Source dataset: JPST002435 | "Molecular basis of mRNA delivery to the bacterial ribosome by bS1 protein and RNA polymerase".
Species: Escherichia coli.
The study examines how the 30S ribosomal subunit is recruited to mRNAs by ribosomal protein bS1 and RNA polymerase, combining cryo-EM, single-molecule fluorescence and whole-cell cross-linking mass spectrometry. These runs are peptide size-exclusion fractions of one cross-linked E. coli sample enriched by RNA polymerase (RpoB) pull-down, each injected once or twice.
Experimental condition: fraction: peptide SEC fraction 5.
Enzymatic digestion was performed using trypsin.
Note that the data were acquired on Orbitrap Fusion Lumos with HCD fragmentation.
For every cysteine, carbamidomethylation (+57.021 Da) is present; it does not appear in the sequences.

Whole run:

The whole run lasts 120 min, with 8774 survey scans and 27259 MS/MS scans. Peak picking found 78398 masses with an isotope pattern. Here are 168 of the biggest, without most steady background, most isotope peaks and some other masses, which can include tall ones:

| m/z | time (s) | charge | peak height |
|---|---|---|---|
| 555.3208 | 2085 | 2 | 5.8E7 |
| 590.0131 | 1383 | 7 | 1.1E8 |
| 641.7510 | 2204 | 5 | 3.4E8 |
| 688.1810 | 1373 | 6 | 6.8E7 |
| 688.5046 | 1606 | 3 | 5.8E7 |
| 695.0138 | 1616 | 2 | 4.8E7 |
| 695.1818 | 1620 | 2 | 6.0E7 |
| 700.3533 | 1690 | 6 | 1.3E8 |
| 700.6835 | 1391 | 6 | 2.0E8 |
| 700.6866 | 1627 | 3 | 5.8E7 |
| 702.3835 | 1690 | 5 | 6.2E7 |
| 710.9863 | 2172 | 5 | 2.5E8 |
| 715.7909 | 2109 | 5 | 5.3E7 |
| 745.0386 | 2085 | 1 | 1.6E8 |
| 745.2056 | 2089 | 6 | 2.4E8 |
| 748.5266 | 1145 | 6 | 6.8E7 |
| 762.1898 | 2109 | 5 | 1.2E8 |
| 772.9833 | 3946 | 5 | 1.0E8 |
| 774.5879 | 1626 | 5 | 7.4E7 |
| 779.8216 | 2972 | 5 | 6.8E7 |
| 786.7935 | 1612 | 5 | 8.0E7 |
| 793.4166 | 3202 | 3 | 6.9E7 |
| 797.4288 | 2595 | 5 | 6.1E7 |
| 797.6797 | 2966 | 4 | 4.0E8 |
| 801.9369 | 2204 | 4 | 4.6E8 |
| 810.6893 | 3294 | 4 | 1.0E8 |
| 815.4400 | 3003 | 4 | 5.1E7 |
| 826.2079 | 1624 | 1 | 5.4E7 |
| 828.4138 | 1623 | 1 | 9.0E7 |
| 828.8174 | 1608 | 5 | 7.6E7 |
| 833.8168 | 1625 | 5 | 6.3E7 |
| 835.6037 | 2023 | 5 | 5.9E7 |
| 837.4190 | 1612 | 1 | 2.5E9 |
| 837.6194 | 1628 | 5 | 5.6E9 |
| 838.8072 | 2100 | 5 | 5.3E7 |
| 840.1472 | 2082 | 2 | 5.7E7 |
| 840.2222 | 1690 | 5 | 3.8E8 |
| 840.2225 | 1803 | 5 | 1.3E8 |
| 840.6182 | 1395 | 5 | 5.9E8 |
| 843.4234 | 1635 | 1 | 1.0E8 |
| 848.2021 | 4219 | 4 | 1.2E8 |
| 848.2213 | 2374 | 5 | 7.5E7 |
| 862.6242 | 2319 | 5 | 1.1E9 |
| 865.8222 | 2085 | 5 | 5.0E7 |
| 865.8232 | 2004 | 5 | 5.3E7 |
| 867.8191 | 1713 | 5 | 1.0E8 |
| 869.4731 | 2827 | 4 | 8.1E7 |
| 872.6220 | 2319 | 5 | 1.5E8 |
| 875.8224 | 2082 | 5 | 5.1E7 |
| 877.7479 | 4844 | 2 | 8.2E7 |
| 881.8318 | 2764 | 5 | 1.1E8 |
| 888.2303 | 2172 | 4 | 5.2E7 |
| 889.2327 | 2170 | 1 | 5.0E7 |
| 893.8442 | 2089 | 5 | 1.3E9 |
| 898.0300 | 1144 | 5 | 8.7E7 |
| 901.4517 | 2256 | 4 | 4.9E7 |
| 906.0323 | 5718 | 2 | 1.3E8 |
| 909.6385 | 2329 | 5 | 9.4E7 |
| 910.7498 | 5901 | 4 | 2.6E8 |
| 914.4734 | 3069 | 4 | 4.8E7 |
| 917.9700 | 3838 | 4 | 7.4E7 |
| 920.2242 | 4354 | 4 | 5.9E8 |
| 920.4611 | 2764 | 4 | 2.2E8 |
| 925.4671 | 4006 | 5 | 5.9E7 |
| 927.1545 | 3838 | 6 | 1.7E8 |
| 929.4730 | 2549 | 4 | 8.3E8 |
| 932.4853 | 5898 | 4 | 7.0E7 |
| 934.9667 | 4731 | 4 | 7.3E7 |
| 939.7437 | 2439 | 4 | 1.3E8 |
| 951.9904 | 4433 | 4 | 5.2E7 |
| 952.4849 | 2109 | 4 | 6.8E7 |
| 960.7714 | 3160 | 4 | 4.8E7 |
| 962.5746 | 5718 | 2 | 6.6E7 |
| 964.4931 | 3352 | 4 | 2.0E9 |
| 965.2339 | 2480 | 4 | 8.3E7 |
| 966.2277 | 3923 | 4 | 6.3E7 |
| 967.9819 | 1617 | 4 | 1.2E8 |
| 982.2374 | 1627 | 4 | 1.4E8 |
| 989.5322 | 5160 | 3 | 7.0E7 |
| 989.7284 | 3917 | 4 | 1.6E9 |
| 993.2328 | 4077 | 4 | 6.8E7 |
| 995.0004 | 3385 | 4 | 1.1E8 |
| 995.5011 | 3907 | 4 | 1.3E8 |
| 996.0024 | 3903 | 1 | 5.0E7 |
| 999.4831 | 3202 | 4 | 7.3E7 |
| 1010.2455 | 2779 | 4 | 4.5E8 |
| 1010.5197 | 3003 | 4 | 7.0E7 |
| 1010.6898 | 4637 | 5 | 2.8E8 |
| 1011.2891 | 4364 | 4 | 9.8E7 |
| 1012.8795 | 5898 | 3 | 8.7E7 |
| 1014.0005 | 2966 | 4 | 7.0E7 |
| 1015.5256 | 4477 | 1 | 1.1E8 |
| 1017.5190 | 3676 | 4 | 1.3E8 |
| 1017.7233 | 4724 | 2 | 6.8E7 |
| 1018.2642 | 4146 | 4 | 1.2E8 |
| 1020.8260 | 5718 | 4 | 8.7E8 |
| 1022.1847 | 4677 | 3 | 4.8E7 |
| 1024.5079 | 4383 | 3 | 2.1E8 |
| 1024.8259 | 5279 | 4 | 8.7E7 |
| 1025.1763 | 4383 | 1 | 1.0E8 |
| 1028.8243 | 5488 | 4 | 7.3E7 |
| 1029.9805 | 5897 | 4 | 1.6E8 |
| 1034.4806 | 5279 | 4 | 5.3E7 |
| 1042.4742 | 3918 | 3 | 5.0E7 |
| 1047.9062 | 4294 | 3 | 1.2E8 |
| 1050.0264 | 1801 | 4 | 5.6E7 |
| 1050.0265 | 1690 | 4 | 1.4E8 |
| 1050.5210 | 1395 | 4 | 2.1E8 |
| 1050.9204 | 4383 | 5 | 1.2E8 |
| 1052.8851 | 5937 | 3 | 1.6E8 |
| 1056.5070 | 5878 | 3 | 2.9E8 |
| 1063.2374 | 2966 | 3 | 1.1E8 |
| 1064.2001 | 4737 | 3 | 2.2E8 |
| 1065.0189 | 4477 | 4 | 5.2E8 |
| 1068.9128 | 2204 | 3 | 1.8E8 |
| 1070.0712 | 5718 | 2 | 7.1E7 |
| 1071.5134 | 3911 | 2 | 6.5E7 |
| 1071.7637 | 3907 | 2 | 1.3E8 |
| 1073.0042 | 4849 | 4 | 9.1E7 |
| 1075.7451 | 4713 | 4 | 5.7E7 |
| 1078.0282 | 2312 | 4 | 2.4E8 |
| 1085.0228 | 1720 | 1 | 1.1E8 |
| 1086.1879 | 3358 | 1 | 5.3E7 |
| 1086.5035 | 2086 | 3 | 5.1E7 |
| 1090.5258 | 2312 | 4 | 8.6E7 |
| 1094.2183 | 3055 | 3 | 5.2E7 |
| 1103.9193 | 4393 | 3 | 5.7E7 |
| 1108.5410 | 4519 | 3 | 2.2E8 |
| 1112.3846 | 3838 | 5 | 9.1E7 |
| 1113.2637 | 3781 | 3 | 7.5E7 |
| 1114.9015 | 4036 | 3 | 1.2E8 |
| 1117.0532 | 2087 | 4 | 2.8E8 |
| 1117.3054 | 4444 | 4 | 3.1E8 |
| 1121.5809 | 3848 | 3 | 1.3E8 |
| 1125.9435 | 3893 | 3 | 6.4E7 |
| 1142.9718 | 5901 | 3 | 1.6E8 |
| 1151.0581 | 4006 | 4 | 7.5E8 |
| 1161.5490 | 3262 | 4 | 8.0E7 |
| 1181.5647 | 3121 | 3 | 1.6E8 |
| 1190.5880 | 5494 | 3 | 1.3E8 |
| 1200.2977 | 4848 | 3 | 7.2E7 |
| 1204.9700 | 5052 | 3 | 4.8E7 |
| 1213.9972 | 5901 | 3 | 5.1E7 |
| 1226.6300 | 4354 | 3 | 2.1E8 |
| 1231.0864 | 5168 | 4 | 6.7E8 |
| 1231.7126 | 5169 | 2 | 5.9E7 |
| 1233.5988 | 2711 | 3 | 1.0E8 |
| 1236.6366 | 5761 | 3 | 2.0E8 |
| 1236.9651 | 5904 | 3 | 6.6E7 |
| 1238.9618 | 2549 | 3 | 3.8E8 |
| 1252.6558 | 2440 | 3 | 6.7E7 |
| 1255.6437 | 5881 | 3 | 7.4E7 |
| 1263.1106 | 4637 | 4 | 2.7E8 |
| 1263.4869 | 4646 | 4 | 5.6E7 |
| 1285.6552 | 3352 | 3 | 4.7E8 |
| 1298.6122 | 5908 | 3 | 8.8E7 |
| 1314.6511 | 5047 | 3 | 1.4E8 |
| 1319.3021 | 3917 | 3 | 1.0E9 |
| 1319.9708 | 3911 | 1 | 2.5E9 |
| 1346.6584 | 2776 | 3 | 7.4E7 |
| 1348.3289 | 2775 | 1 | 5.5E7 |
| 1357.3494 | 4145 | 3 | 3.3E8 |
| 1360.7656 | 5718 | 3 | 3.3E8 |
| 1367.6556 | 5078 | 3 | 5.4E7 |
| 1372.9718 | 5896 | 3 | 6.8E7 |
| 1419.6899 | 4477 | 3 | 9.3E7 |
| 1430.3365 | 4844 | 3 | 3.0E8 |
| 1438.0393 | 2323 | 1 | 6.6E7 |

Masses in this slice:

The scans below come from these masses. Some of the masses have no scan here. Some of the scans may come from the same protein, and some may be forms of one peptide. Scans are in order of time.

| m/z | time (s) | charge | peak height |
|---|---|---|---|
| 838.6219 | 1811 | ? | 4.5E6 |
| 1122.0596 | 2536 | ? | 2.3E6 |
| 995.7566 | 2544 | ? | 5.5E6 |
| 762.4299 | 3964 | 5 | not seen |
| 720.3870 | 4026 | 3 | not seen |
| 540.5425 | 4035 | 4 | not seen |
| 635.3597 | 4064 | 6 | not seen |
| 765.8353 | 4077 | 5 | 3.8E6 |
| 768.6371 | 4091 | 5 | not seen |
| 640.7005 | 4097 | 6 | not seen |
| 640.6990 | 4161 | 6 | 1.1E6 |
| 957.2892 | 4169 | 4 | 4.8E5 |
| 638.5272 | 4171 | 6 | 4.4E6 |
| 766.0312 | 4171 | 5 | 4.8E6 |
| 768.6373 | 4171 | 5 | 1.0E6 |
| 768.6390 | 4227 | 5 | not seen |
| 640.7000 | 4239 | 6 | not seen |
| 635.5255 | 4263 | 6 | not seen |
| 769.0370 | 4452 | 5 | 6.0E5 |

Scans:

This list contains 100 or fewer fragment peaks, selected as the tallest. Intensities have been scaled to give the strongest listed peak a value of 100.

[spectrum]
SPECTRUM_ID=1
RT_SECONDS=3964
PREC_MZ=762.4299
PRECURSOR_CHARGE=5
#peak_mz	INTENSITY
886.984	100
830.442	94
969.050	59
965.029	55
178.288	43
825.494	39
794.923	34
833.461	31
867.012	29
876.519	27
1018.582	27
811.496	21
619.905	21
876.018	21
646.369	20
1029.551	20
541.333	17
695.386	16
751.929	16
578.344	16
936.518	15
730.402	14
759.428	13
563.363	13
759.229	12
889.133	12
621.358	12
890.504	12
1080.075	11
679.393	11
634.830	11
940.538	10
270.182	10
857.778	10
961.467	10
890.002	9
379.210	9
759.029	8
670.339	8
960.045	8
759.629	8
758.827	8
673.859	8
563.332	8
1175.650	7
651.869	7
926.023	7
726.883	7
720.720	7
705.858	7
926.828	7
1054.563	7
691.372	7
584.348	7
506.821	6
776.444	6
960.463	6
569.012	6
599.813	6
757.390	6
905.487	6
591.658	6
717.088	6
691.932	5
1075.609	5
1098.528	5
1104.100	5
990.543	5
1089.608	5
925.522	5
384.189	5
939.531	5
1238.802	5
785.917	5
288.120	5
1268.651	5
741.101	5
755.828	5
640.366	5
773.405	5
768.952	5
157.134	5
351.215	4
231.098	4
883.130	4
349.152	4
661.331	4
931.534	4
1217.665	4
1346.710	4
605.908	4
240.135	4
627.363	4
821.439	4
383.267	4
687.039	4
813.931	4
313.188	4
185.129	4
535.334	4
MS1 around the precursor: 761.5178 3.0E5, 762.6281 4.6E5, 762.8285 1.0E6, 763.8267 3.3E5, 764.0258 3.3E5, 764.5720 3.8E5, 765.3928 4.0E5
Ions assigned:
776.444  y6
905.487  y7
1018.582  y8
1089.608  y9
1217.665  y10
1346.710  y11
673.859  y11^2+
730.402  y12^2+
794.923  y13^2+
830.442  y14^2+
886.984  y15^2+
591.658  y15^3+
936.518  y16^2+
965.029  y17^2+
1029.551  y18^2+
1080.075  y19^2+
379.210  b4
506.821  b10^2+
563.363  b11^2+
1238.802  b12
619.905  b12^2+
691.932  b14^2+
768.952  b16^2+
825.494  b17^2+
876.018  b18^2+
584.348  b18^3+
940.538  b19^2+
627.363  b19^3+
969.050  b20^2+
646.369  b20^3+
679.393  b21^3+
717.088  b22^3+
785.917  y13-18^2+
821.439  y14-18^2+
867.012  b18-18^2+
931.534  b19-18^2+
960.045  b20-18^2+
351.215  a4
758.827  parent-18^5+
759.029  parent-17^5+
157.134  internal LA-28
185.129  internal LA
231.098  internal TE
270.182  internal GVL
288.120  internal TEG
313.188  internal QAL
383.267  internal VLLG
759.229  parent-17^5+ isotope
759.428  parent-17^5+ 2nd isotope
759.629  parent-17^5+ 3rd isotope
876.519  b18^2+ isotope
Peptide candidates:
1. GLAHPLKPVVLLGSN[Ammonia-loss]GLTEGVLAEIEQALEHHELIK: 70%
Protein: RNA-binding protein YhbY (yhbY, P0AGK6), if the peptide is right

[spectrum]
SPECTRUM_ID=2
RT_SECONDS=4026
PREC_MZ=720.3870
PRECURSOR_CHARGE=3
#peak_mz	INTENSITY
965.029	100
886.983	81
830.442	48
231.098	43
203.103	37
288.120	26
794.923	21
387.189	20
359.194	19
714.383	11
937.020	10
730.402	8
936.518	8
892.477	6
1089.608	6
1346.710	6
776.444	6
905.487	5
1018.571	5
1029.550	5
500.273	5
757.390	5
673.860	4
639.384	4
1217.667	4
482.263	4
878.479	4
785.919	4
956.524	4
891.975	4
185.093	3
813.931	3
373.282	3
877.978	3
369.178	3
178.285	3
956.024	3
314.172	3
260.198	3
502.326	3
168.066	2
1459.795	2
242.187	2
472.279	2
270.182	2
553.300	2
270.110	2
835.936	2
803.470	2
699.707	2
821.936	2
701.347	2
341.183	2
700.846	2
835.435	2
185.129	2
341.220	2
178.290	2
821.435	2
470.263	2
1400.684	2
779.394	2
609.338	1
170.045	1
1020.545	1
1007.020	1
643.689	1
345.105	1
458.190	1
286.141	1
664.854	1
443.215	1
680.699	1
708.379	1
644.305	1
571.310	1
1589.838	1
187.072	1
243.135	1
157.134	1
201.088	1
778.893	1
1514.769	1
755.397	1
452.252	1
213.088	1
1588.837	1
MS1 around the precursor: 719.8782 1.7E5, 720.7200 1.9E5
Ions assigned:
260.198  y2
373.282  y3
502.326  y4
639.384  y5
776.444  y6
905.487  y7
1018.571  y8
1089.608  y9
1217.667  y10
609.338  y10^2+
1346.710  y11
673.860  y11^2+
1459.795  y12
730.402  y12^2+
1588.837  y13
794.923  y13^2+
830.442  y14^2+
886.983  y15^2+
936.518  y16^2+
965.029  y17^2+
643.689  y17^3+
1029.550  y18^2+
231.098  b2
288.120  b3
387.189  b4
500.273  b5
571.310  b6
1007.020  b18^2+
242.187  y2-18
664.854  y11-18^2+
785.919  y13-18^2+
821.435  y14-18^2+
821.936  y14-17^2+
877.978  y15-18^2+
878.479  y15-17^2+
956.024  y17-18^2+
956.524  y17-17^2+
1020.545  y18-18^2+
213.088  b2-18
270.110  b3-18
369.178  b4-18
482.263  b5-18
553.300  b6-18
203.103  a2
359.194  a4
472.279  a5
714.383  parent-18^3+
157.134  internal LA-28
185.129  internal LA
187.072  internal EG
201.088  internal AE
243.135  internal EI
270.182  internal GVL
286.141  internal EGV
314.172  internal LAE
341.220  internal GVLA
443.215  internal AEIE
937.020  y16^2+ isotope
1589.838  y13 isotope
Peptide candidates:
1. TEGVLAEIEQALEHHELIK: 99%
Protein: RNA-binding protein YhbY (yhbY, P0AGK6)

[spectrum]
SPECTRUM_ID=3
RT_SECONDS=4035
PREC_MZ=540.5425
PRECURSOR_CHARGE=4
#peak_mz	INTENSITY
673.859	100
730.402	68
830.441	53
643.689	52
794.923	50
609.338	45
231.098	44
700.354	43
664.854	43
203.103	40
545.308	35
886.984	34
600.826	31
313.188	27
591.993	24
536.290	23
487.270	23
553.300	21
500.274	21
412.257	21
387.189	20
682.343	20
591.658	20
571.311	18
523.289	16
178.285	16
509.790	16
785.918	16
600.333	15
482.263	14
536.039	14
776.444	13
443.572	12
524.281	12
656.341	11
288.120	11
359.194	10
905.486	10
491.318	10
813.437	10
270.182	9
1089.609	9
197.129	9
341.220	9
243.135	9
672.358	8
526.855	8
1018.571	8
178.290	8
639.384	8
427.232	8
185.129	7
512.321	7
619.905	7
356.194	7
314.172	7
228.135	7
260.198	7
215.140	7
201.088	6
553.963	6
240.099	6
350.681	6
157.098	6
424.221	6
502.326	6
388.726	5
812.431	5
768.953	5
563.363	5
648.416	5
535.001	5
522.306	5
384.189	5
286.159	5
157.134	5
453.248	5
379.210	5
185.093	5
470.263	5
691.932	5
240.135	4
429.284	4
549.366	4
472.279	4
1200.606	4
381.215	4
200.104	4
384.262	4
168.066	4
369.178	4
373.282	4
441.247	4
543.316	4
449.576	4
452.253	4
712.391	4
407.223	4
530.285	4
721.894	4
Same neutral mass as scan 2, in a different charge state and at about the same time. Shared peaks include that scan's y9, y10^2+, y11^2+, y12^2+, y13^2+, y14^2+, y15^2+ and y17^3+.
Ions assigned:
260.198  y2
373.282  y3
502.326  y4
639.384  y5
776.444  y6
388.726  y6^2+
905.486  y7
453.248  y7^2+
1018.571  y8
509.790  y8^2+
1089.609  y9
545.308  y9^2+
609.338  y10^2+
673.859  y11^2+
449.576  y11^3+
730.402  y12^2+
487.270  y12^3+
794.923  y13^2+
530.285  y13^3+
830.441  y14^2+
553.963  y14^3+
886.984  y15^2+
591.658  y15^3+
643.689  y17^3+
231.098  b2
288.120  b3
387.189  b4
500.274  b5
571.311  b6
700.354  b7
813.437  b8
600.333  y10-18^2+
600.826  y10-17^2+
664.854  y11-18^2+
721.894  y12-17^2+
785.918  y13-18^2+
369.178  b4-18
482.263  b5-18
553.300  b6-18
682.343  b7-18
203.103  a2
359.194  a4
472.279  a5
543.316  a6
672.358  a7
536.039  parent-18^4+
536.290  parent-17^4+
157.098  internal GV
157.134  internal LA-28
185.129  internal LA
200.104  internal QA
201.088  internal AE
215.140  internal EI-28
243.135  internal EI
270.182  internal GVL
313.188  internal QAL
314.172  internal LAE
341.220  internal GVLA
591.993  y15^3+ isotope
Peptide candidates:
1. TEGVLAEIEQALEHHELIK: 99%
Protein: RNA-binding protein YhbY (yhbY, P0AGK6)

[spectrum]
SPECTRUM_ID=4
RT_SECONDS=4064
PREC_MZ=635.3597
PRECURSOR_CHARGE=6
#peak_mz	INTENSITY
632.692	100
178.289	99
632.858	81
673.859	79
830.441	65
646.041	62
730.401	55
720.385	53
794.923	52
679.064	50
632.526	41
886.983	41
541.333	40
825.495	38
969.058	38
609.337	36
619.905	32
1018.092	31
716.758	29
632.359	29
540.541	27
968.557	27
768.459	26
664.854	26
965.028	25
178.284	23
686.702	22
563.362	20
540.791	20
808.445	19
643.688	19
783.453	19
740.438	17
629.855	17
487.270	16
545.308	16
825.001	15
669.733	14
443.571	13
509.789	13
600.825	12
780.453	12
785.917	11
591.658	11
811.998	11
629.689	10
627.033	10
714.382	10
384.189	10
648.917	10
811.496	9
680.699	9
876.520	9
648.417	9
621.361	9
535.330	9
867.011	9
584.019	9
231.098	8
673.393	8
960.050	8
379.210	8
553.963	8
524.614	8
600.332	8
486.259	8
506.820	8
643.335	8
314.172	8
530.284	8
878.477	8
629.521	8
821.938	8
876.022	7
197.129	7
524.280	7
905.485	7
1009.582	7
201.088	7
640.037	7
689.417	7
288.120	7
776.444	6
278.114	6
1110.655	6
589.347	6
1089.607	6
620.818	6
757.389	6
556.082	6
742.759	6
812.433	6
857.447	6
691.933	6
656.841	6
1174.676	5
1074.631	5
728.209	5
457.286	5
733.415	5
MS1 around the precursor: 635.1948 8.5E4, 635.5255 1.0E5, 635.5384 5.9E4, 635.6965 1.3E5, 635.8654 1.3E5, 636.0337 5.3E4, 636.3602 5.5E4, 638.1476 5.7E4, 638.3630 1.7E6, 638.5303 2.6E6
Against scan 3, the neutral mass is about 1647.97 Da heavier. The peaks in common include scan 3's y12^3+, y13^2+, y13^3+, y14^2+, y14^3+, y15^2+, y15^3+ and y17^3+.
Ions assigned:
776.444  y6
905.485  y7
509.789  y8^2+
1089.607  y9
545.308  y9^2+
609.337  y10^2+
673.859  y11^2+
730.401  y12^2+
487.270  y12^3+
794.923  y13^2+
530.284  y13^3+
830.441  y14^2+
553.963  y14^3+
886.983  y15^2+
591.658  y15^3+
965.028  y17^2+
643.688  y17^3+
686.702  y18^3+
720.385  y19^3+
379.210  b4
589.347  b6
457.286  b9^2+
506.820  b10^2+
563.362  b11^2+
619.905  b12^2+
648.417  b13^2+
768.459  b16^2+
825.001  b17^2+
584.019  b18^3+
627.033  b19^3+
968.557  b20^2+
646.041  b20^3+
1018.092  b21^2+
679.064  b21^3+
1074.631  b22^2+
716.758  b22^3+
740.438  b23^3+
1174.676  b24^2+
783.453  b24^3+
600.332  y10-18^2+
600.825  y10-17^2+
664.854  y11-18^2+
785.917  y13-18^2+
878.477  y15-17^2+
867.011  b18-17^2+
960.050  b20-17^2+
1009.582  b21-17^2+
632.359  parent-18^6+
632.526  parent-17^6+
197.129  internal PV
201.088  internal AE
231.098  internal TE
288.120  internal TEG
314.172  internal LAE
632.692  parent-17^6+ isotope
632.858  parent-17^6+ 2nd isotope
648.917  b13^2+ isotope
969.058  b20^2+ isotope
Peptide candidates:
1. GLAHPLKPVVLLGS[Dehydrated]NGLTEGVLAEIEQALEHHELIK: 75%
Protein: RNA-binding protein YhbY (yhbY, P0AGK6), if the peptide is right

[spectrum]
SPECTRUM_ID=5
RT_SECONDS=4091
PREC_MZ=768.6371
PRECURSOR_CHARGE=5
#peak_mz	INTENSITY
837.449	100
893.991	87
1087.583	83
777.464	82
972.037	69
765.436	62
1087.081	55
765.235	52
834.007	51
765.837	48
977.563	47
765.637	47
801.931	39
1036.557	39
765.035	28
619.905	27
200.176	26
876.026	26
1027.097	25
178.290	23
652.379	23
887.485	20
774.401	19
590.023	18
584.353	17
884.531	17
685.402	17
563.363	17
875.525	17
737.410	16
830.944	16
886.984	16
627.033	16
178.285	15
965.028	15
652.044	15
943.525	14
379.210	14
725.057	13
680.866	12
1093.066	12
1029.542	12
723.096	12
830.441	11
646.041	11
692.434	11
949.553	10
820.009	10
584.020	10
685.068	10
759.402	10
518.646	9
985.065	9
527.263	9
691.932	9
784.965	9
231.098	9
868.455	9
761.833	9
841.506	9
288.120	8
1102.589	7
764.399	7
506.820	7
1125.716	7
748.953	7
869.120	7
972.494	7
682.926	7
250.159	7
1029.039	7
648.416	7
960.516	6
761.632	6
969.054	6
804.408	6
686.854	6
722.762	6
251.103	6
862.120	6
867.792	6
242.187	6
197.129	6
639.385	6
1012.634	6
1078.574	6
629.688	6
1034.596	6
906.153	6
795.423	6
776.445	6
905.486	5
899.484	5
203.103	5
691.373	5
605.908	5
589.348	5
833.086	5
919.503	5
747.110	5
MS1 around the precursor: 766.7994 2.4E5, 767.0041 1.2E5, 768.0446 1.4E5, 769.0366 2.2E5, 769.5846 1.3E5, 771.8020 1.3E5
Against scan 3, this peptide measures about 1680.01 Da heavier. The peaks in common include scan 3's y5, y6 and y7.
Ions assigned:
639.385  y5
776.445  y6
905.486  y7
680.866  y11^2+
737.410  y12^2+
801.931  y13^2+
837.449  y14^2+
893.991  y15^2+
943.525  y16^2+
972.037  y17^2+
1036.557  y18^2+
691.373  y18^3+
1087.081  y19^2+
725.057  y19^3+
867.792  y24^3+
379.210  b4
589.348  b6
1012.634  b10
506.820  b10^2+
1125.716  b11
563.363  b11^2+
619.905  b12^2+
648.416  b13^2+
691.932  b14^2+
748.953  b15^2+
777.464  b16^2+
518.646  b16^3+
834.007  b17^2+
884.531  b18^2+
590.023  b18^3+
977.563  b20^2+
652.044  b20^3+
1027.097  b21^2+
685.068  b21^3+
722.762  b22^3+
242.187  y2-18
1078.574  y19-17^2+
682.926  b14-18^2+
875.525  b18-18^2+
969.054  b20-17^2+
765.035  parent-18^5+
765.235  parent-17^5+
197.129  internal PV
203.103  internal TE-28
231.098  internal TE
288.120  internal TEG
652.379  b20^3+ isotope
685.402  b21^3+ isotope
692.434  b14^2+ isotope
723.096  b22^3+ isotope
765.436  parent-17^5+ isotope
765.637  parent-17^5+ 2nd isotope
765.837  parent-17^5+ 3rd isotope
876.026  b18-18^2+ isotope
1087.583  y19^2+ isotope
Peptide candidates:
1. GLAHPLKPVVLLGSNGLTEGVLAEIE[Methyl]QALEHHELIK: 55%
2. GLAHPLKPVVLLGSNGLTEGVLAEIEQALE[Methyl]HHELIK: 30%
Protein: RNA-binding protein YhbY (yhbY, P0AGK6)

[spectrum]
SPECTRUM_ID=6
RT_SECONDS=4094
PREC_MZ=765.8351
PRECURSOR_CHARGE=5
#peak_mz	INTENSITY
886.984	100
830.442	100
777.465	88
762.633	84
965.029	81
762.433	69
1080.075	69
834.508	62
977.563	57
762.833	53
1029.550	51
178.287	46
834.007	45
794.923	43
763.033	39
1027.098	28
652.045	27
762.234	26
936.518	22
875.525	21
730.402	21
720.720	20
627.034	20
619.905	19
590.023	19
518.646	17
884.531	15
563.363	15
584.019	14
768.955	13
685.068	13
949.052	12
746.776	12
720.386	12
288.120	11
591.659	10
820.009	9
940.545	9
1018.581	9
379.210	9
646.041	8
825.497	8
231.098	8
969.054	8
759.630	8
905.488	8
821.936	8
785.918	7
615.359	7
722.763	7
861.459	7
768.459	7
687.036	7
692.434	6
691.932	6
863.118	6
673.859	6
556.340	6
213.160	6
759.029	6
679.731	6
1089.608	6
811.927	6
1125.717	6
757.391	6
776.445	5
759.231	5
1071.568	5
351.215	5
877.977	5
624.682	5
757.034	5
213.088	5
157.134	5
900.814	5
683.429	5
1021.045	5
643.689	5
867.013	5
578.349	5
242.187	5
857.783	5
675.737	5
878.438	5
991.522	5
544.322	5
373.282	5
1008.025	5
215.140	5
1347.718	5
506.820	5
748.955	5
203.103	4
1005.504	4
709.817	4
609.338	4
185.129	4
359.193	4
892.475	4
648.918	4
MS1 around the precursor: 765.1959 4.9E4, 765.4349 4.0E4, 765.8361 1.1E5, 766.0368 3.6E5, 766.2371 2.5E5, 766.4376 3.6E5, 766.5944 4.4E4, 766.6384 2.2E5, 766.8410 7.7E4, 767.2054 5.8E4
Compared with scan 3, this peptide measures about 1666.00 Da heavier. The peaks in common include that scan's y10^2+, y11^2+, y12^2+, y13^2+, y14^2+, y15^2+, y15^3+ and y17^3+.
Ions assigned:
373.282  y3
776.445  y6
905.488  y7
1018.581  y8
1089.608  y9
609.338  y10^2+
673.859  y11^2+
730.402  y12^2+
794.923  y13^2+
830.442  y14^2+
886.984  y15^2+
591.659  y15^3+
936.518  y16^2+
624.682  y16^3+
965.029  y17^2+
643.689  y17^3+
1029.550  y18^2+
1080.075  y19^2+
720.386  y19^3+
863.118  y24^3+
900.814  y25^3+
379.210  b4
506.820  b10^2+
1125.717  b11
563.363  b11^2+
619.905  b12^2+
691.932  b14^2+
748.955  b15^2+
777.465  b16^2+
518.646  b16^3+
834.007  b17^2+
556.340  b17^3+
884.531  b18^2+
590.023  b18^3+
949.052  b19^2+
977.563  b20^2+
652.045  b20^3+
1027.098  b21^2+
685.068  b21^3+
722.763  b22^3+
242.187  y2-18
785.918  y13-18^2+
821.936  y14-17^2+
877.977  y15-18^2+
1021.045  y18-17^2+
1071.568  y19-17^2+
768.459  b16-18^2+
768.955  b16-17^2+
825.497  b17-17^2+
875.525  b18-18^2+
940.545  b19-17^2+
969.054  b20-17^2+
351.215  a4
762.234  parent-18^5+
762.433  parent-17^5+
157.134  internal LA-28
185.129  internal LA
203.103  internal TE-28
213.088  internal TE-18
213.160  internal VL
215.140  internal LT
231.098  internal TE
288.120  internal TEG
692.434  b14^2+ isotope
720.720  y19^3+ isotope
762.633  parent-17^5+ isotope
762.833  parent-17^5+ 2nd isotope
763.033  parent-17^5+ 3rd isotope
834.508  b17^2+ isotope
Peptide candidates:
1. GLAHPLKPVVLLGSNGLTEGVLAEIEQALEHHELIK: 99%
Protein: RNA-binding protein YhbY (yhbY, P0AGK6)

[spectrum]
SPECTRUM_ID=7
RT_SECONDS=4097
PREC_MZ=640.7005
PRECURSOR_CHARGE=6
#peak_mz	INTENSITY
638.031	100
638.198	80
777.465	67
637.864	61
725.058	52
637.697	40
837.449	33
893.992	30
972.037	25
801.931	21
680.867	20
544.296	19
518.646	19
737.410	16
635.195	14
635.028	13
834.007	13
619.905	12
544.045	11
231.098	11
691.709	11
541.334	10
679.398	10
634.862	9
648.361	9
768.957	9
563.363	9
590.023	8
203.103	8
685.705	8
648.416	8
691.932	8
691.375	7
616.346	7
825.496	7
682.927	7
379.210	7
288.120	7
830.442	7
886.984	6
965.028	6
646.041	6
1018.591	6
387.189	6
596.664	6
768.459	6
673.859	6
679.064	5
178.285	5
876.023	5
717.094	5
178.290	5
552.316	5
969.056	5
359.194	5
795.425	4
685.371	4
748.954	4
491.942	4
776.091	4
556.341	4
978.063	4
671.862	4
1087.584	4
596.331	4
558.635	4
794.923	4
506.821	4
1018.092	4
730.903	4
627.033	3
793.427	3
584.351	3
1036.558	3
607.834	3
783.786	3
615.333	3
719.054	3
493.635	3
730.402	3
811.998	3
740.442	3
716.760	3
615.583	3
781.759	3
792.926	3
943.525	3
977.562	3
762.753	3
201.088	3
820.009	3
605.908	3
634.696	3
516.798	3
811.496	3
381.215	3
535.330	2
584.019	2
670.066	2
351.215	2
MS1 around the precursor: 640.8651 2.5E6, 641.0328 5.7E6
Ions assigned:
516.798  y8^2+
552.316  y9^2+
616.346  y10^2+
680.867  y11^2+
737.410  y12^2+
491.942  y12^3+
801.931  y13^2+
837.449  y14^2+
558.635  y14^3+
893.992  y15^2+
596.331  y15^3+
943.525  y16^2+
972.037  y17^2+
648.361  y17^3+
1036.558  y18^2+
691.375  y18^3+
725.058  y19^3+
762.753  y20^3+
781.759  y21^3+
379.210  b4
506.821  b10^2+
563.363  b11^2+
619.905  b12^2+
648.416  b13^2+
691.932  b14^2+
748.954  b15^2+
777.465  b16^2+
518.646  b16^3+
834.007  b17^2+
556.341  b17^3+
590.023  b18^3+
977.562  b20^2+
607.834  y10-17^2+
671.862  y11-18^2+
792.926  y13-18^2+
682.927  b14-18^2+
740.442  b15-17^2+
768.459  b16-18^2+
768.957  b16-17^2+
825.496  b17-17^2+
876.023  b18-17^2+
969.056  b20-17^2+
1018.092  b21-18^2+
1018.591  b21-17^2+
351.215  a4
637.697  parent-18^6+
637.864  parent-17^6+
201.088  internal AE
203.103  internal TE-28
231.098  internal TE
288.120  internal TEG
387.189  internal TEGV
596.664  y15^3+ isotope
638.031  parent-17^6+ isotope
638.198  parent-17^6+ 2nd isotope
691.709  y18^3+ isotope
793.427  y13-18^2+ isotope
978.063  b20^2+ isotope
Peptide candidates:
1. GLAHPLKPVVLLGSNGLTEGVLAEIEQALE[Methyl]HHELIK: 40%
2. GLAHPLKPVVLLGSNGLTEGVLAEIEQALEHHE[Methyl]LIK: 40%
Protein: RNA-binding protein YhbY (yhbY, P0AGK6)

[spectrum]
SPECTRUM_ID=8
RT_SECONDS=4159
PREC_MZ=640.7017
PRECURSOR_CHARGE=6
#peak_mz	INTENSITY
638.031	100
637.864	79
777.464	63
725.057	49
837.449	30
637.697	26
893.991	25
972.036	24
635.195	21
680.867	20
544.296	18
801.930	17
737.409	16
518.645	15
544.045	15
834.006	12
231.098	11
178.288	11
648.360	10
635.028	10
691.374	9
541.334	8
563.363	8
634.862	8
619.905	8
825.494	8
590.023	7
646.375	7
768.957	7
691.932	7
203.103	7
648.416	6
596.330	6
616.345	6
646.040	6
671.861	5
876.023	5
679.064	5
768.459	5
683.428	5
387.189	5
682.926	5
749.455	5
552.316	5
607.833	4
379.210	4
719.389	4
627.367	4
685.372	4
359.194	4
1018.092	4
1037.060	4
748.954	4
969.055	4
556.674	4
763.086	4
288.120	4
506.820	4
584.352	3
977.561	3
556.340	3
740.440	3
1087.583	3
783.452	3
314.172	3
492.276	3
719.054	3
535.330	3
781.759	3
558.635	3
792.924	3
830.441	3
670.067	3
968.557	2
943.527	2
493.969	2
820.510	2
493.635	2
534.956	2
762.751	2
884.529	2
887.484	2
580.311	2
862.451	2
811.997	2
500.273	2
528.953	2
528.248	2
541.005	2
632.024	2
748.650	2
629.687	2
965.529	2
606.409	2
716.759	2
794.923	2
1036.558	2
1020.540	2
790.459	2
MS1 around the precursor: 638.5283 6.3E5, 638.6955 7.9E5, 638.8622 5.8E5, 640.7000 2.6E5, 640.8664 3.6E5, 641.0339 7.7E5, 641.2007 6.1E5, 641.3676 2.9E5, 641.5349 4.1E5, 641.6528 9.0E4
Relative to scan 6, this peptide measures about 14.03 Da heavier. The peaks in common include that scan's b15^2+, b16^2+, b16^3+, b17^2+, b17^3+, b18^2+, b18^3+ and b20^2+. Moved by the same mass, divided by the ion's charge: scan 6's y6 to 790.459, y10^2+ to 616.345, y11^2+ to 680.867, y12^2+ to 737.409, y13^2+ to 801.930.
Ions assigned:
790.459  y6
552.316  y9^2+
616.345  y10^2+
680.867  y11^2+
737.409  y12^2+
801.930  y13^2+
534.956  y13^3+
837.449  y14^2+
558.635  y14^3+
893.991  y15^2+
596.330  y15^3+
943.527  y16^2+
972.036  y17^2+
648.360  y17^3+
1036.558  y18^2+
691.374  y18^3+
725.057  y19^3+
762.751  y20^3+
781.759  y21^3+
379.210  b4
506.820  b10^2+
563.363  b11^2+
619.905  b12^2+
648.416  b13^2+
691.932  b14^2+
748.954  b15^2+
777.464  b16^2+
518.645  b16^3+
834.006  b17^2+
556.340  b17^3+
884.529  b18^2+
590.023  b18^3+
977.561  b20^2+
607.833  y10-17^2+
671.861  y11-18^2+
792.924  y13-18^2+
682.926  b14-18^2+
740.440  b15-17^2+
768.459  b16-18^2+
768.957  b16-17^2+
825.494  b17-17^2+
876.023  b18-17^2+
968.557  b20-18^2+
969.055  b20-17^2+
1018.092  b21-18^2+
637.697  parent-18^6+
637.864  parent-17^6+
203.103  internal TE-28
231.098  internal TE
288.120  internal TEG
314.172  internal LAE
387.189  internal TEGV
556.674  b17^3+ isotope
638.031  parent-17^6+ isotope
683.428  b14-18^2+ isotope
749.455  b15^2+ isotope
763.086  y20^3+ isotope
1037.060  y18^2+ isotope
Peptide candidates:
1. GLAHPLKPVVLLGSNGLTEGVLAEIEQALEHHE[Methyl]LIK: 75%
2. GLAHPLKPVVLLGSNGLTEGVLAEIEQALE[Methyl]HHELIK: 5%
Protein: RNA-binding protein YhbY (yhbY, P0AGK6), if the peptide is right

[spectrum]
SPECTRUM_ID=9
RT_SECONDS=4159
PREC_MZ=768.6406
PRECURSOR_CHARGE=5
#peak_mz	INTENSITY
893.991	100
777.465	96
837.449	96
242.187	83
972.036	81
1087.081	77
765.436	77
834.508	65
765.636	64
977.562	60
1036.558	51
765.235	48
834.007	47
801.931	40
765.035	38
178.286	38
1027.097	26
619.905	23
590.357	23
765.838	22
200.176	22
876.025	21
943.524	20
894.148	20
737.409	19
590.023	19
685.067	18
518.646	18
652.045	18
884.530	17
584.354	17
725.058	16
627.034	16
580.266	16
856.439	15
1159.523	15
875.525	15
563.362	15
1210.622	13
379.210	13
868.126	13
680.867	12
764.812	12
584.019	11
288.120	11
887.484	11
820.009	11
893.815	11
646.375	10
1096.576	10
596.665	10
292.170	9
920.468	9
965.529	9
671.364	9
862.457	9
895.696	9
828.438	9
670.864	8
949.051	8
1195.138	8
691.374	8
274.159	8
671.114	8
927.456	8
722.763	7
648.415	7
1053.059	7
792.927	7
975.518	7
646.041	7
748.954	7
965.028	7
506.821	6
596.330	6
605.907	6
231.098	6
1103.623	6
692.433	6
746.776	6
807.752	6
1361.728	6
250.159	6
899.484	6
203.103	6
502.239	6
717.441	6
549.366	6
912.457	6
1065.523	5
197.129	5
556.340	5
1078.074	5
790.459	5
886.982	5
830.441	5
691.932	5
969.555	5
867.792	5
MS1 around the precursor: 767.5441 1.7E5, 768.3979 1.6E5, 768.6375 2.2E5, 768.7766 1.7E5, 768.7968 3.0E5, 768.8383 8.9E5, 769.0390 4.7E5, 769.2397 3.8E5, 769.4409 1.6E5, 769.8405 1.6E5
Against scan 6, this peptide measures about 14.03 Da heavier. Recurring here: scan 6's b18^2+, b18^3+, b19^2+, b20^2+, b20^3+, b21^2+, b21^3+ and b22^3+. Moved by the same mass, divided by the ion's charge: that scan's y6 to 790.459, y9 to 1103.623, y11^2+ to 680.867, y12^2+ to 737.409, y13^2+ to 801.931.
Ions assigned:
790.459  y6
1103.623  y9
680.867  y11^2+
737.409  y12^2+
801.931  y13^2+
837.449  y14^2+
893.991  y15^2+
596.330  y15^3+
943.524  y16^2+
972.036  y17^2+
1036.558  y18^2+
691.374  y18^3+
1087.081  y19^2+
725.058  y19^3+
867.792  y24^3+
379.210  b4
717.441  b7
506.821  b10^2+
563.362  b11^2+
619.905  b12^2+
648.415  b13^2+
691.932  b14^2+
748.954  b15^2+
777.465  b16^2+
518.646  b16^3+
834.007  b17^2+
556.340  b17^3+
884.530  b18^2+
590.023  b18^3+
949.051  b19^2+
977.562  b20^2+
652.045  b20^3+
1027.097  b21^2+
685.067  b21^3+
722.763  b22^3+
242.187  y2-18
250.159  y4-17^2+
792.927  y13-18^2+
828.438  y14-18^2+
1078.074  y19-18^2+
875.525  b18-18^2+
876.025  b18-17^2+
765.035  parent-18^5+
765.235  parent-17^5+
197.129  internal PV
203.103  internal TE-28
231.098  internal TE
288.120  internal TEG
590.357  b18^3+ isotope
596.665  y15^3+ isotope
692.433  b14^2+ isotope
765.436  parent-17^5+ isotope
765.636  parent-17^5+ 2nd isotope
765.838  parent-17^5+ 3rd isotope
834.508  b17^2+ isotope
868.126  y24^3+ isotope
Peptide candidates:
1. GLAHPLKPVVLLGSNGLTEGVLAEIEQALEHHE[Methyl]LIK: 75%
2. GLAHPLKPVVLLGSNGLTEGVLAEIEQALE[Methyl]HHELIK: 10%
Protein: RNA-binding protein YhbY (yhbY, P0AGK6), if the peptide is right

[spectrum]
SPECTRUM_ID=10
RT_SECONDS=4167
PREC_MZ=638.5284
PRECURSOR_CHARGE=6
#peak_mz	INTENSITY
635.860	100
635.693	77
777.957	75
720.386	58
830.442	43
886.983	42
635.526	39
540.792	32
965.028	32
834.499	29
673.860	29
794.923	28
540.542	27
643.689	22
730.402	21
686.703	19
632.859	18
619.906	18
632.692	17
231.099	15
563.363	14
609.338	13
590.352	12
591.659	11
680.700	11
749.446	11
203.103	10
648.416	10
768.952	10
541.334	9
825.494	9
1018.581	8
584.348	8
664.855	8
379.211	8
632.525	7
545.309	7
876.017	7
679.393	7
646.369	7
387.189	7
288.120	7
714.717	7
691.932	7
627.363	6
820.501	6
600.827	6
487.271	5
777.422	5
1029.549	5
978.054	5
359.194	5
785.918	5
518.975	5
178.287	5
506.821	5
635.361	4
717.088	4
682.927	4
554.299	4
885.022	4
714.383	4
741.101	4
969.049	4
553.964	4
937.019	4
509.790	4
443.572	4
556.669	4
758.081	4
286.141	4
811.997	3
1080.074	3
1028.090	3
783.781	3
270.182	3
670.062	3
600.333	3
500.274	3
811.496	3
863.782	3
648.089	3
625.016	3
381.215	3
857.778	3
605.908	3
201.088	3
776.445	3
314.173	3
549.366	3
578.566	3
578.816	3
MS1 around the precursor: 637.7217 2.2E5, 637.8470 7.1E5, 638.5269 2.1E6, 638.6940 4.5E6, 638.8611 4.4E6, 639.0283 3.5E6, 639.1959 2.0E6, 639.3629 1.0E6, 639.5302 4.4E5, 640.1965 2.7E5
Compared with scan 6, this peptide measures about 0.99 Da heavier. The peaks in common include scan 6's y14^2+, y15^2+, y15^3+, y17^2+, y17^3+, y18^2+, y19^2+ and y19^3+. Shifted by that mass, divided by the ion's charge: scan 6's b15^2+ to 749.446, b16^2+ to 777.957, b16^3+ to 518.975, b17^2+ to 834.499, b17^3+ to 556.669.
Ions assigned:
776.445  y6
1018.581  y8
509.790  y8^2+
545.309  y9^2+
609.338  y10^2+
673.860  y11^2+
730.402  y12^2+
487.271  y12^3+
794.923  y13^2+
830.442  y14^2+
553.964  y14^3+
886.983  y15^2+
591.659  y15^3+
965.028  y17^2+
643.689  y17^3+
1029.549  y18^2+
686.703  y18^3+
1080.074  y19^2+
720.386  y19^3+
758.081  y20^3+
379.211  b4
506.821  b10^2+
563.363  b11^2+
619.906  b12^2+
648.416  b13^2+
691.932  b14^2+
749.446  b15^2+
777.957  b16^2+
518.975  b16^3+
834.499  b17^2+
556.669  b17^3+
885.022  b18^2+
590.352  b18^3+
978.054  b20^2+
600.333  y10-18^2+
600.827  y10-17^2+
664.855  y11-18^2+
785.918  y13-18^2+
682.927  b14-18^2+
768.952  b16-18^2+
825.494  b17-18^2+
876.017  b18-18^2+
969.049  b20-18^2+
635.526  parent-18^6+
635.693  parent-17^6+
201.088  internal AE
203.103  internal TE-28
231.099  internal TE
270.182  internal GVL
286.141  internal N[Deamidated]GL
288.120  internal TEG
314.173  internal LAE
387.189  internal N[Deamidated]GLT
554.299  y14^3+ isotope
635.860  parent-17^6+ isotope
Peptide candidates:
1. GLAHPLKPVVLLGSN[Deamidated]GLTEGVLAEIEQALEHHELIK: 98%
Protein: RNA-binding protein YhbY (yhbY, P0AGK6)

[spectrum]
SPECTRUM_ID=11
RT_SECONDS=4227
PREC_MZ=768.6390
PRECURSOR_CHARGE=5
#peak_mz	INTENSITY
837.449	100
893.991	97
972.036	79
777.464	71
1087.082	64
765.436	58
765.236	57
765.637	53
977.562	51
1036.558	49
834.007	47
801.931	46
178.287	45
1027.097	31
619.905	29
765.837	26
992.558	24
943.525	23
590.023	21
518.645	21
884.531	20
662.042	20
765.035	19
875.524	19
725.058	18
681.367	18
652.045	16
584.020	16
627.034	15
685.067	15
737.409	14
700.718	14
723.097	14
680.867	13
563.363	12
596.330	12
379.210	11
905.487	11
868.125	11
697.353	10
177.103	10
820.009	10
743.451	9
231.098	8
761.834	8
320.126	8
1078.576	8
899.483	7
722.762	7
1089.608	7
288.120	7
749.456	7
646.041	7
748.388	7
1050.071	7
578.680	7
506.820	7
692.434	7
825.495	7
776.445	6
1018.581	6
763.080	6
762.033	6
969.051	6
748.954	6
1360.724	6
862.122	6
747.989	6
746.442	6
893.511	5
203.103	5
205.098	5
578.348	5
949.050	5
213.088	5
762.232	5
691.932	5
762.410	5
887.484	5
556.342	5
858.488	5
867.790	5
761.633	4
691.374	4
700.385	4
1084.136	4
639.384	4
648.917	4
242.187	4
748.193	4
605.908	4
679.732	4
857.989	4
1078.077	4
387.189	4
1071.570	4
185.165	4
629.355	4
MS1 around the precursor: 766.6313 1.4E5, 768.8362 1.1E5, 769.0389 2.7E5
Compared with scan 6, this peptide measures about 14.02 Da heavier. Recurring here: scan 6's b20^2+, b20^3+, b21^2+, b21^3+, b22^3+, y6, y7 and y9. Shifted by that mass, divided by the ion's charge: scan 6's y11^2+ to 680.867, y12^2+ to 737.409, y13^2+ to 801.931, y14^2+ to 837.449, y15^2+ to 893.991.
Ions assigned:
639.384  y5
776.445  y6
905.487  y7
1089.608  y9
1360.724  y11
680.867  y11^2+
737.409  y12^2+
801.931  y13^2+
837.449  y14^2+
893.991  y15^2+
596.330  y15^3+
943.525  y16^2+
629.355  y16^3+
972.036  y17^2+
1036.558  y18^2+
691.374  y18^3+
1087.082  y19^2+
725.058  y19^3+
867.790  y24^3+
379.210  b4
506.820  b10^2+
563.363  b11^2+
619.905  b12^2+
691.932  b14^2+
748.954  b15^2+
777.464  b16^2+
518.645  b16^3+
834.007  b17^2+
556.342  b17^3+
884.531  b18^2+
590.023  b18^3+
949.050  b19^2+
977.562  b20^2+
652.045  b20^3+
1027.097  b21^2+
685.067  b21^3+
722.762  b22^3+
746.442  b23^3+
242.187  y2-18
887.484  y7-18
1078.077  y19-18^2+
1078.576  y19-17^2+
825.495  b17-17^2+
875.524  b18-18^2+
969.051  b20-17^2+
765.035  parent-18^5+
765.236  parent-17^5+
203.103  internal TE-28
213.088  internal TE-18
231.098  internal TE
288.120  internal TEG
387.189  internal TEGV
681.367  y11^2+ isotope
692.434  b14^2+ isotope
723.097  b22^3+ isotope
749.456  b15^2+ isotope
765.436  parent-17^5+ isotope
765.637  parent-17^5+ 2nd isotope
765.837  parent-17^5+ 3rd isotope
868.125  y24^3+ isotope
Peptide candidates:
1. GLAHPLKPVVLLGSNGLTEGVLAEIE[Methyl]QALEHHELIK: 85%
Protein: RNA-binding protein YhbY (yhbY, P0AGK6)

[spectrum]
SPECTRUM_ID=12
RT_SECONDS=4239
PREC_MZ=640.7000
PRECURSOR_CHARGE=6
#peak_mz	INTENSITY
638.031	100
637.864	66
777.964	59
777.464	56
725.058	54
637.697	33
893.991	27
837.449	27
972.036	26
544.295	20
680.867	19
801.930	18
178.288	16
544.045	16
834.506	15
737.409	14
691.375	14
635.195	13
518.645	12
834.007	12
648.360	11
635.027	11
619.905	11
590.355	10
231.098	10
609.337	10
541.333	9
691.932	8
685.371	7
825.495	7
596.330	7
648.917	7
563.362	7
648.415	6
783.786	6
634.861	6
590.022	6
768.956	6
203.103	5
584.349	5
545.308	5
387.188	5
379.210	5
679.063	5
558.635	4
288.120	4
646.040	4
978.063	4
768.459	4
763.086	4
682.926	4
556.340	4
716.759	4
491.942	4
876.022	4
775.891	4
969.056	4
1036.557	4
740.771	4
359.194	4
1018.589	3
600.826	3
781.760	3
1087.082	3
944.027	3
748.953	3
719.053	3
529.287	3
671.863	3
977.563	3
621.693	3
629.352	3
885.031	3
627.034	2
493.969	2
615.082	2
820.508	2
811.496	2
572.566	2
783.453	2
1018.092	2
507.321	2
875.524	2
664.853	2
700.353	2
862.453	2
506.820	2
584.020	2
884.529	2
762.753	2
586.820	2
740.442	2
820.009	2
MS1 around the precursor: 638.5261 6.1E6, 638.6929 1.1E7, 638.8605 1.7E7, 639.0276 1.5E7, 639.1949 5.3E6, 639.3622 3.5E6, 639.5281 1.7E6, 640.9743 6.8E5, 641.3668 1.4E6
Same neutral mass as scan 11, in a different charge state and at about the same time. The peaks in common include scan 11's y15^2+, y15^3+, y16^3+, y17^2+, y18^2+, y18^3+, y19^2+ and y19^3+.
Ions assigned:
545.308  y9^2+
609.337  y10^2+
680.867  y11^2+
737.409  y12^2+
491.942  y12^3+
801.930  y13^2+
837.449  y14^2+
558.635  y14^3+
893.991  y15^2+
596.330  y15^3+
629.352  y16^3+
972.036  y17^2+
648.360  y17^3+
1036.557  y18^2+
691.375  y18^3+
1087.082  y19^2+
725.058  y19^3+
762.753  y20^3+
781.760  y21^3+
379.210  b4
506.820  b10^2+
563.362  b11^2+
619.905  b12^2+
648.415  b13^2+
691.932  b14^2+
748.953  b15^2+
777.464  b16^2+
518.645  b16^3+
834.007  b17^2+
556.340  b17^3+
884.529  b18^2+
590.022  b18^3+
977.563  b20^2+
600.826  y10-17^2+
671.863  y11-18^2+
682.926  b14-18^2+
740.442  b15-17^2+
768.459  b16-18^2+
768.956  b16-17^2+
825.495  b17-17^2+
875.524  b18-18^2+
876.022  b18-17^2+
969.056  b20-17^2+
1018.092  b21-18^2+
1018.589  b21-17^2+
637.697  parent-18^6+
637.864  parent-17^6+
203.103  internal TE-28
231.098  internal TE
288.120  internal TEG
387.188  internal TEGV
507.321  b10^2+ isotope
590.355  b18^3+ isotope
638.031  parent-17^6+ isotope
648.917  b13^2+ isotope
763.086  y20^3+ isotope
777.964  b16^2+ isotope
834.506  b17^2+ isotope
885.031  b18^2+ isotope
978.063  b20^2+ isotope
Peptide candidates:
1. GLAHPLKPVVLLGSNGLTEGVLAEIE[Methyl]QALEHHELIK: 75%
Protein: RNA-binding protein YhbY (yhbY, P0AGK6), if the peptide is right

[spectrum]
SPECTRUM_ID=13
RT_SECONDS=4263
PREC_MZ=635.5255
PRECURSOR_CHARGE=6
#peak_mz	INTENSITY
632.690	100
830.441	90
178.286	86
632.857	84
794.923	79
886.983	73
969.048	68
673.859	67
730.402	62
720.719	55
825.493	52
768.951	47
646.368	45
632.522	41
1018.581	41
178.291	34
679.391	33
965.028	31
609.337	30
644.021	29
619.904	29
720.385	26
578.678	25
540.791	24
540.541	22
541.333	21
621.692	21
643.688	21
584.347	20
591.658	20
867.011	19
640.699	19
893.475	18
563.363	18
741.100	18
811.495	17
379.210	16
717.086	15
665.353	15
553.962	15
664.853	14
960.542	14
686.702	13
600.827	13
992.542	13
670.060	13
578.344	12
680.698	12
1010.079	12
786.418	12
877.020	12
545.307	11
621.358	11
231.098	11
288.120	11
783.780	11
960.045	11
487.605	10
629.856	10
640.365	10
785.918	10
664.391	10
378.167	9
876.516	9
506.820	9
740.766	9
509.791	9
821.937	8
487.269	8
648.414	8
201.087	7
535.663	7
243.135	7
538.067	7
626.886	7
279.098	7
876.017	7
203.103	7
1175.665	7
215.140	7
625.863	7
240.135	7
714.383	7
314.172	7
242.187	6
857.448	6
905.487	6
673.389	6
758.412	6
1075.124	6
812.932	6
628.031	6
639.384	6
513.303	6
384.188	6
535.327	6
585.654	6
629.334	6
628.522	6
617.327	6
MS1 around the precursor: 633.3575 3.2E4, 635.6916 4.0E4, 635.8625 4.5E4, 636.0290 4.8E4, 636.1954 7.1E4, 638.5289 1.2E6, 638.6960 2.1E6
Relative to scan 6, this peptide measures about 17.03 Da lighter. The peaks in common include scan 6's y12^2+, y13^2+, y14^2+, y15^2+, y15^3+, y17^2+, y17^3+ and y19^3+. Shifted by that mass, divided by the ion's charge: that scan's b16^2+ to 768.951, b17^2+ to 825.493, b18^2+ to 876.017, b18^3+ to 584.347, b20^2+ to 969.048.
Ions assigned:
639.384  y5
905.487  y7
509.791  y8^2+
545.307  y9^2+
609.337  y10^2+
673.859  y11^2+
730.402  y12^2+
487.269  y12^3+
794.923  y13^2+
830.441  y14^2+
553.962  y14^3+
886.983  y15^2+
591.658  y15^3+
965.028  y17^2+
643.688  y17^3+
686.702  y18^3+
720.385  y19^3+
857.448  y24^3+
379.210  b4
506.820  b10^2+
563.363  b11^2+
619.904  b12^2+
648.414  b13^2+
768.951  b16^2+
825.493  b17^2+
876.017  b18^2+
584.347  b18^3+
969.048  b20^2+
646.368  b20^3+
679.391  b21^3+
1075.124  b22^2+
717.086  b22^3+
740.766  b23^3+
783.780  b24^3+
242.187  y2-18
600.827  y10-17^2+
664.853  y11-18^2+
785.918  y13-18^2+
867.011  b18-18^2+
960.045  b20-18^2+
960.542  b20-17^2+
1010.079  b21-17^2+
632.522  parent-18^6+
632.690  parent-17^6+
201.087  internal AE
203.103  internal TE-28
215.140  internal LT
231.098  internal TE
243.135  internal EI
288.120  internal TEG
314.172  internal LAE
487.605  y12^3+ isotope
632.857  parent-17^6+ isotope
644.021  y17^3+ isotope
665.353  y11-18^2+ isotope
720.719  y19^3+ isotope
741.100  b23^3+ isotope
786.418  y13-18^2+ isotope
876.516  b18^2+ isotope
877.020  b18^2+ 2nd isotope
Peptide candidates:
1. GLAHPLKPVVLLGSN[Ammonia-loss]GLTEGVLAEIEQALEHHELIK: 70%
Protein: RNA-binding protein YhbY (yhbY, P0AGK6), if the peptide is right

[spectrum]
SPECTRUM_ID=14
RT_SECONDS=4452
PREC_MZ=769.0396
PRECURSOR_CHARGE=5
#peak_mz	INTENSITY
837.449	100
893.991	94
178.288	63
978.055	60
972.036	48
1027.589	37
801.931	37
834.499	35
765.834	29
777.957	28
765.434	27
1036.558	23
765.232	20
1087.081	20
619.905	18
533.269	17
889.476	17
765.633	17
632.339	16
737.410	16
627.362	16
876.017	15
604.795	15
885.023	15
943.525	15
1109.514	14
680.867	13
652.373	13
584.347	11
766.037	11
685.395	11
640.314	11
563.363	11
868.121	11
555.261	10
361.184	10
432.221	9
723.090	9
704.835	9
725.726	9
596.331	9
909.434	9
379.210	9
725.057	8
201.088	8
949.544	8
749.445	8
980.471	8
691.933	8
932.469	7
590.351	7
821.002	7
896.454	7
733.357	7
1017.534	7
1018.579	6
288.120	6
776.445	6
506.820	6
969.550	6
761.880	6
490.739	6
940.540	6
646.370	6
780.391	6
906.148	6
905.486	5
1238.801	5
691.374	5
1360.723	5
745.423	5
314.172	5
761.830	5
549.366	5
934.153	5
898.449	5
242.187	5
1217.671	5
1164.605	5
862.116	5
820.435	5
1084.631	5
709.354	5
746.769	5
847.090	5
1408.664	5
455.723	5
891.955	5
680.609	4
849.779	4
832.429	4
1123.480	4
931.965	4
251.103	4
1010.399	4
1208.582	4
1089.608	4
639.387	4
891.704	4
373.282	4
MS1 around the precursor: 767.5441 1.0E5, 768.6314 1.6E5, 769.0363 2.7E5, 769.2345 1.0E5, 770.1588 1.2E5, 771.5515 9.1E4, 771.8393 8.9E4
Ions assigned: none made
Peptide candidates: unidentified

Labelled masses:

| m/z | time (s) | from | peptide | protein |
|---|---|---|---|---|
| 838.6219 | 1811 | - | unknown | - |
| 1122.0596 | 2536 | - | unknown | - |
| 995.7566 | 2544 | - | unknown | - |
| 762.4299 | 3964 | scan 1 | GLAHPLKPVVLLGSN[Ammonia-loss]GLTEGVLAEIEQALEHHELIK (uncertain) | yhbY, if the peptide is right |
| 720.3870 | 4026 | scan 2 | TEGVLAEIEQALEHHELIK | yhbY |
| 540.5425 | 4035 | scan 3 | TEGVLAEIEQALEHHELIK | yhbY |
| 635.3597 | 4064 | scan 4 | GLAHPLKPVVLLGS[Dehydrated]NGLTEGVLAEIEQALEHHELIK (uncertain) | yhbY, if the peptide is right |
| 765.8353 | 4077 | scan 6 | GLAHPLKPVVLLGSNGLTEGVLAEIEQALEHHELIK | yhbY |
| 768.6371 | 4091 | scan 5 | GLAHPLKPVVLLGSNGLTEGVLAEIE[Methyl]QALEHHELIK (site uncertain) | yhbY |
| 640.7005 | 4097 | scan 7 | GLAHPLKPVVLLGSNGLTEGVLAEIEQALE[Methyl]HHELIK (site uncertain) | yhbY |
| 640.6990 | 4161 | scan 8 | GLAHPLKPVVLLGSNGLTEGVLAEIEQALEHHE[Methyl]LIK (uncertain) | yhbY, if the peptide is right |
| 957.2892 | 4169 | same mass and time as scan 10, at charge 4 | GLAHPLKPVVLLGSN[Deamidated]GLTEGVLAEIEQALEHHELIK | yhbY |
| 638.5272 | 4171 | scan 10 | GLAHPLKPVVLLGSN[Deamidated]GLTEGVLAEIEQALEHHELIK | yhbY |
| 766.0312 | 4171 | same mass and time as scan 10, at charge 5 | GLAHPLKPVVLLGSN[Deamidated]GLTEGVLAEIEQALEHHELIK | yhbY |
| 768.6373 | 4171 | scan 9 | GLAHPLKPVVLLGSNGLTEGVLAEIEQALEHHE[Methyl]LIK (uncertain) | yhbY, if the peptide is right |
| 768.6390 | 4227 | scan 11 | GLAHPLKPVVLLGSNGLTEGVLAEIE[Methyl]QALEHHELIK | yhbY |
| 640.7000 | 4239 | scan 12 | GLAHPLKPVVLLGSNGLTEGVLAEIE[Methyl]QALEHHELIK (uncertain) | yhbY, if the peptide is right |
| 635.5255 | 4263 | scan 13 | GLAHPLKPVVLLGSN[Ammonia-loss]GLTEGVLAEIEQALEHHELIK (uncertain) | yhbY, if the peptide is right |
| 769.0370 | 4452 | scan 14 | unknown | - |

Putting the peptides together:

- Scans 2, 3, 5, 6, 7, 10 and 11: 2 peptides of RNA-binding protein YhbY (yhbY, P0AGK6). These scans cover residues 13-48 of its 97 residues. Scans 1, 4, 8, 9, 12 and 13 may belong here too.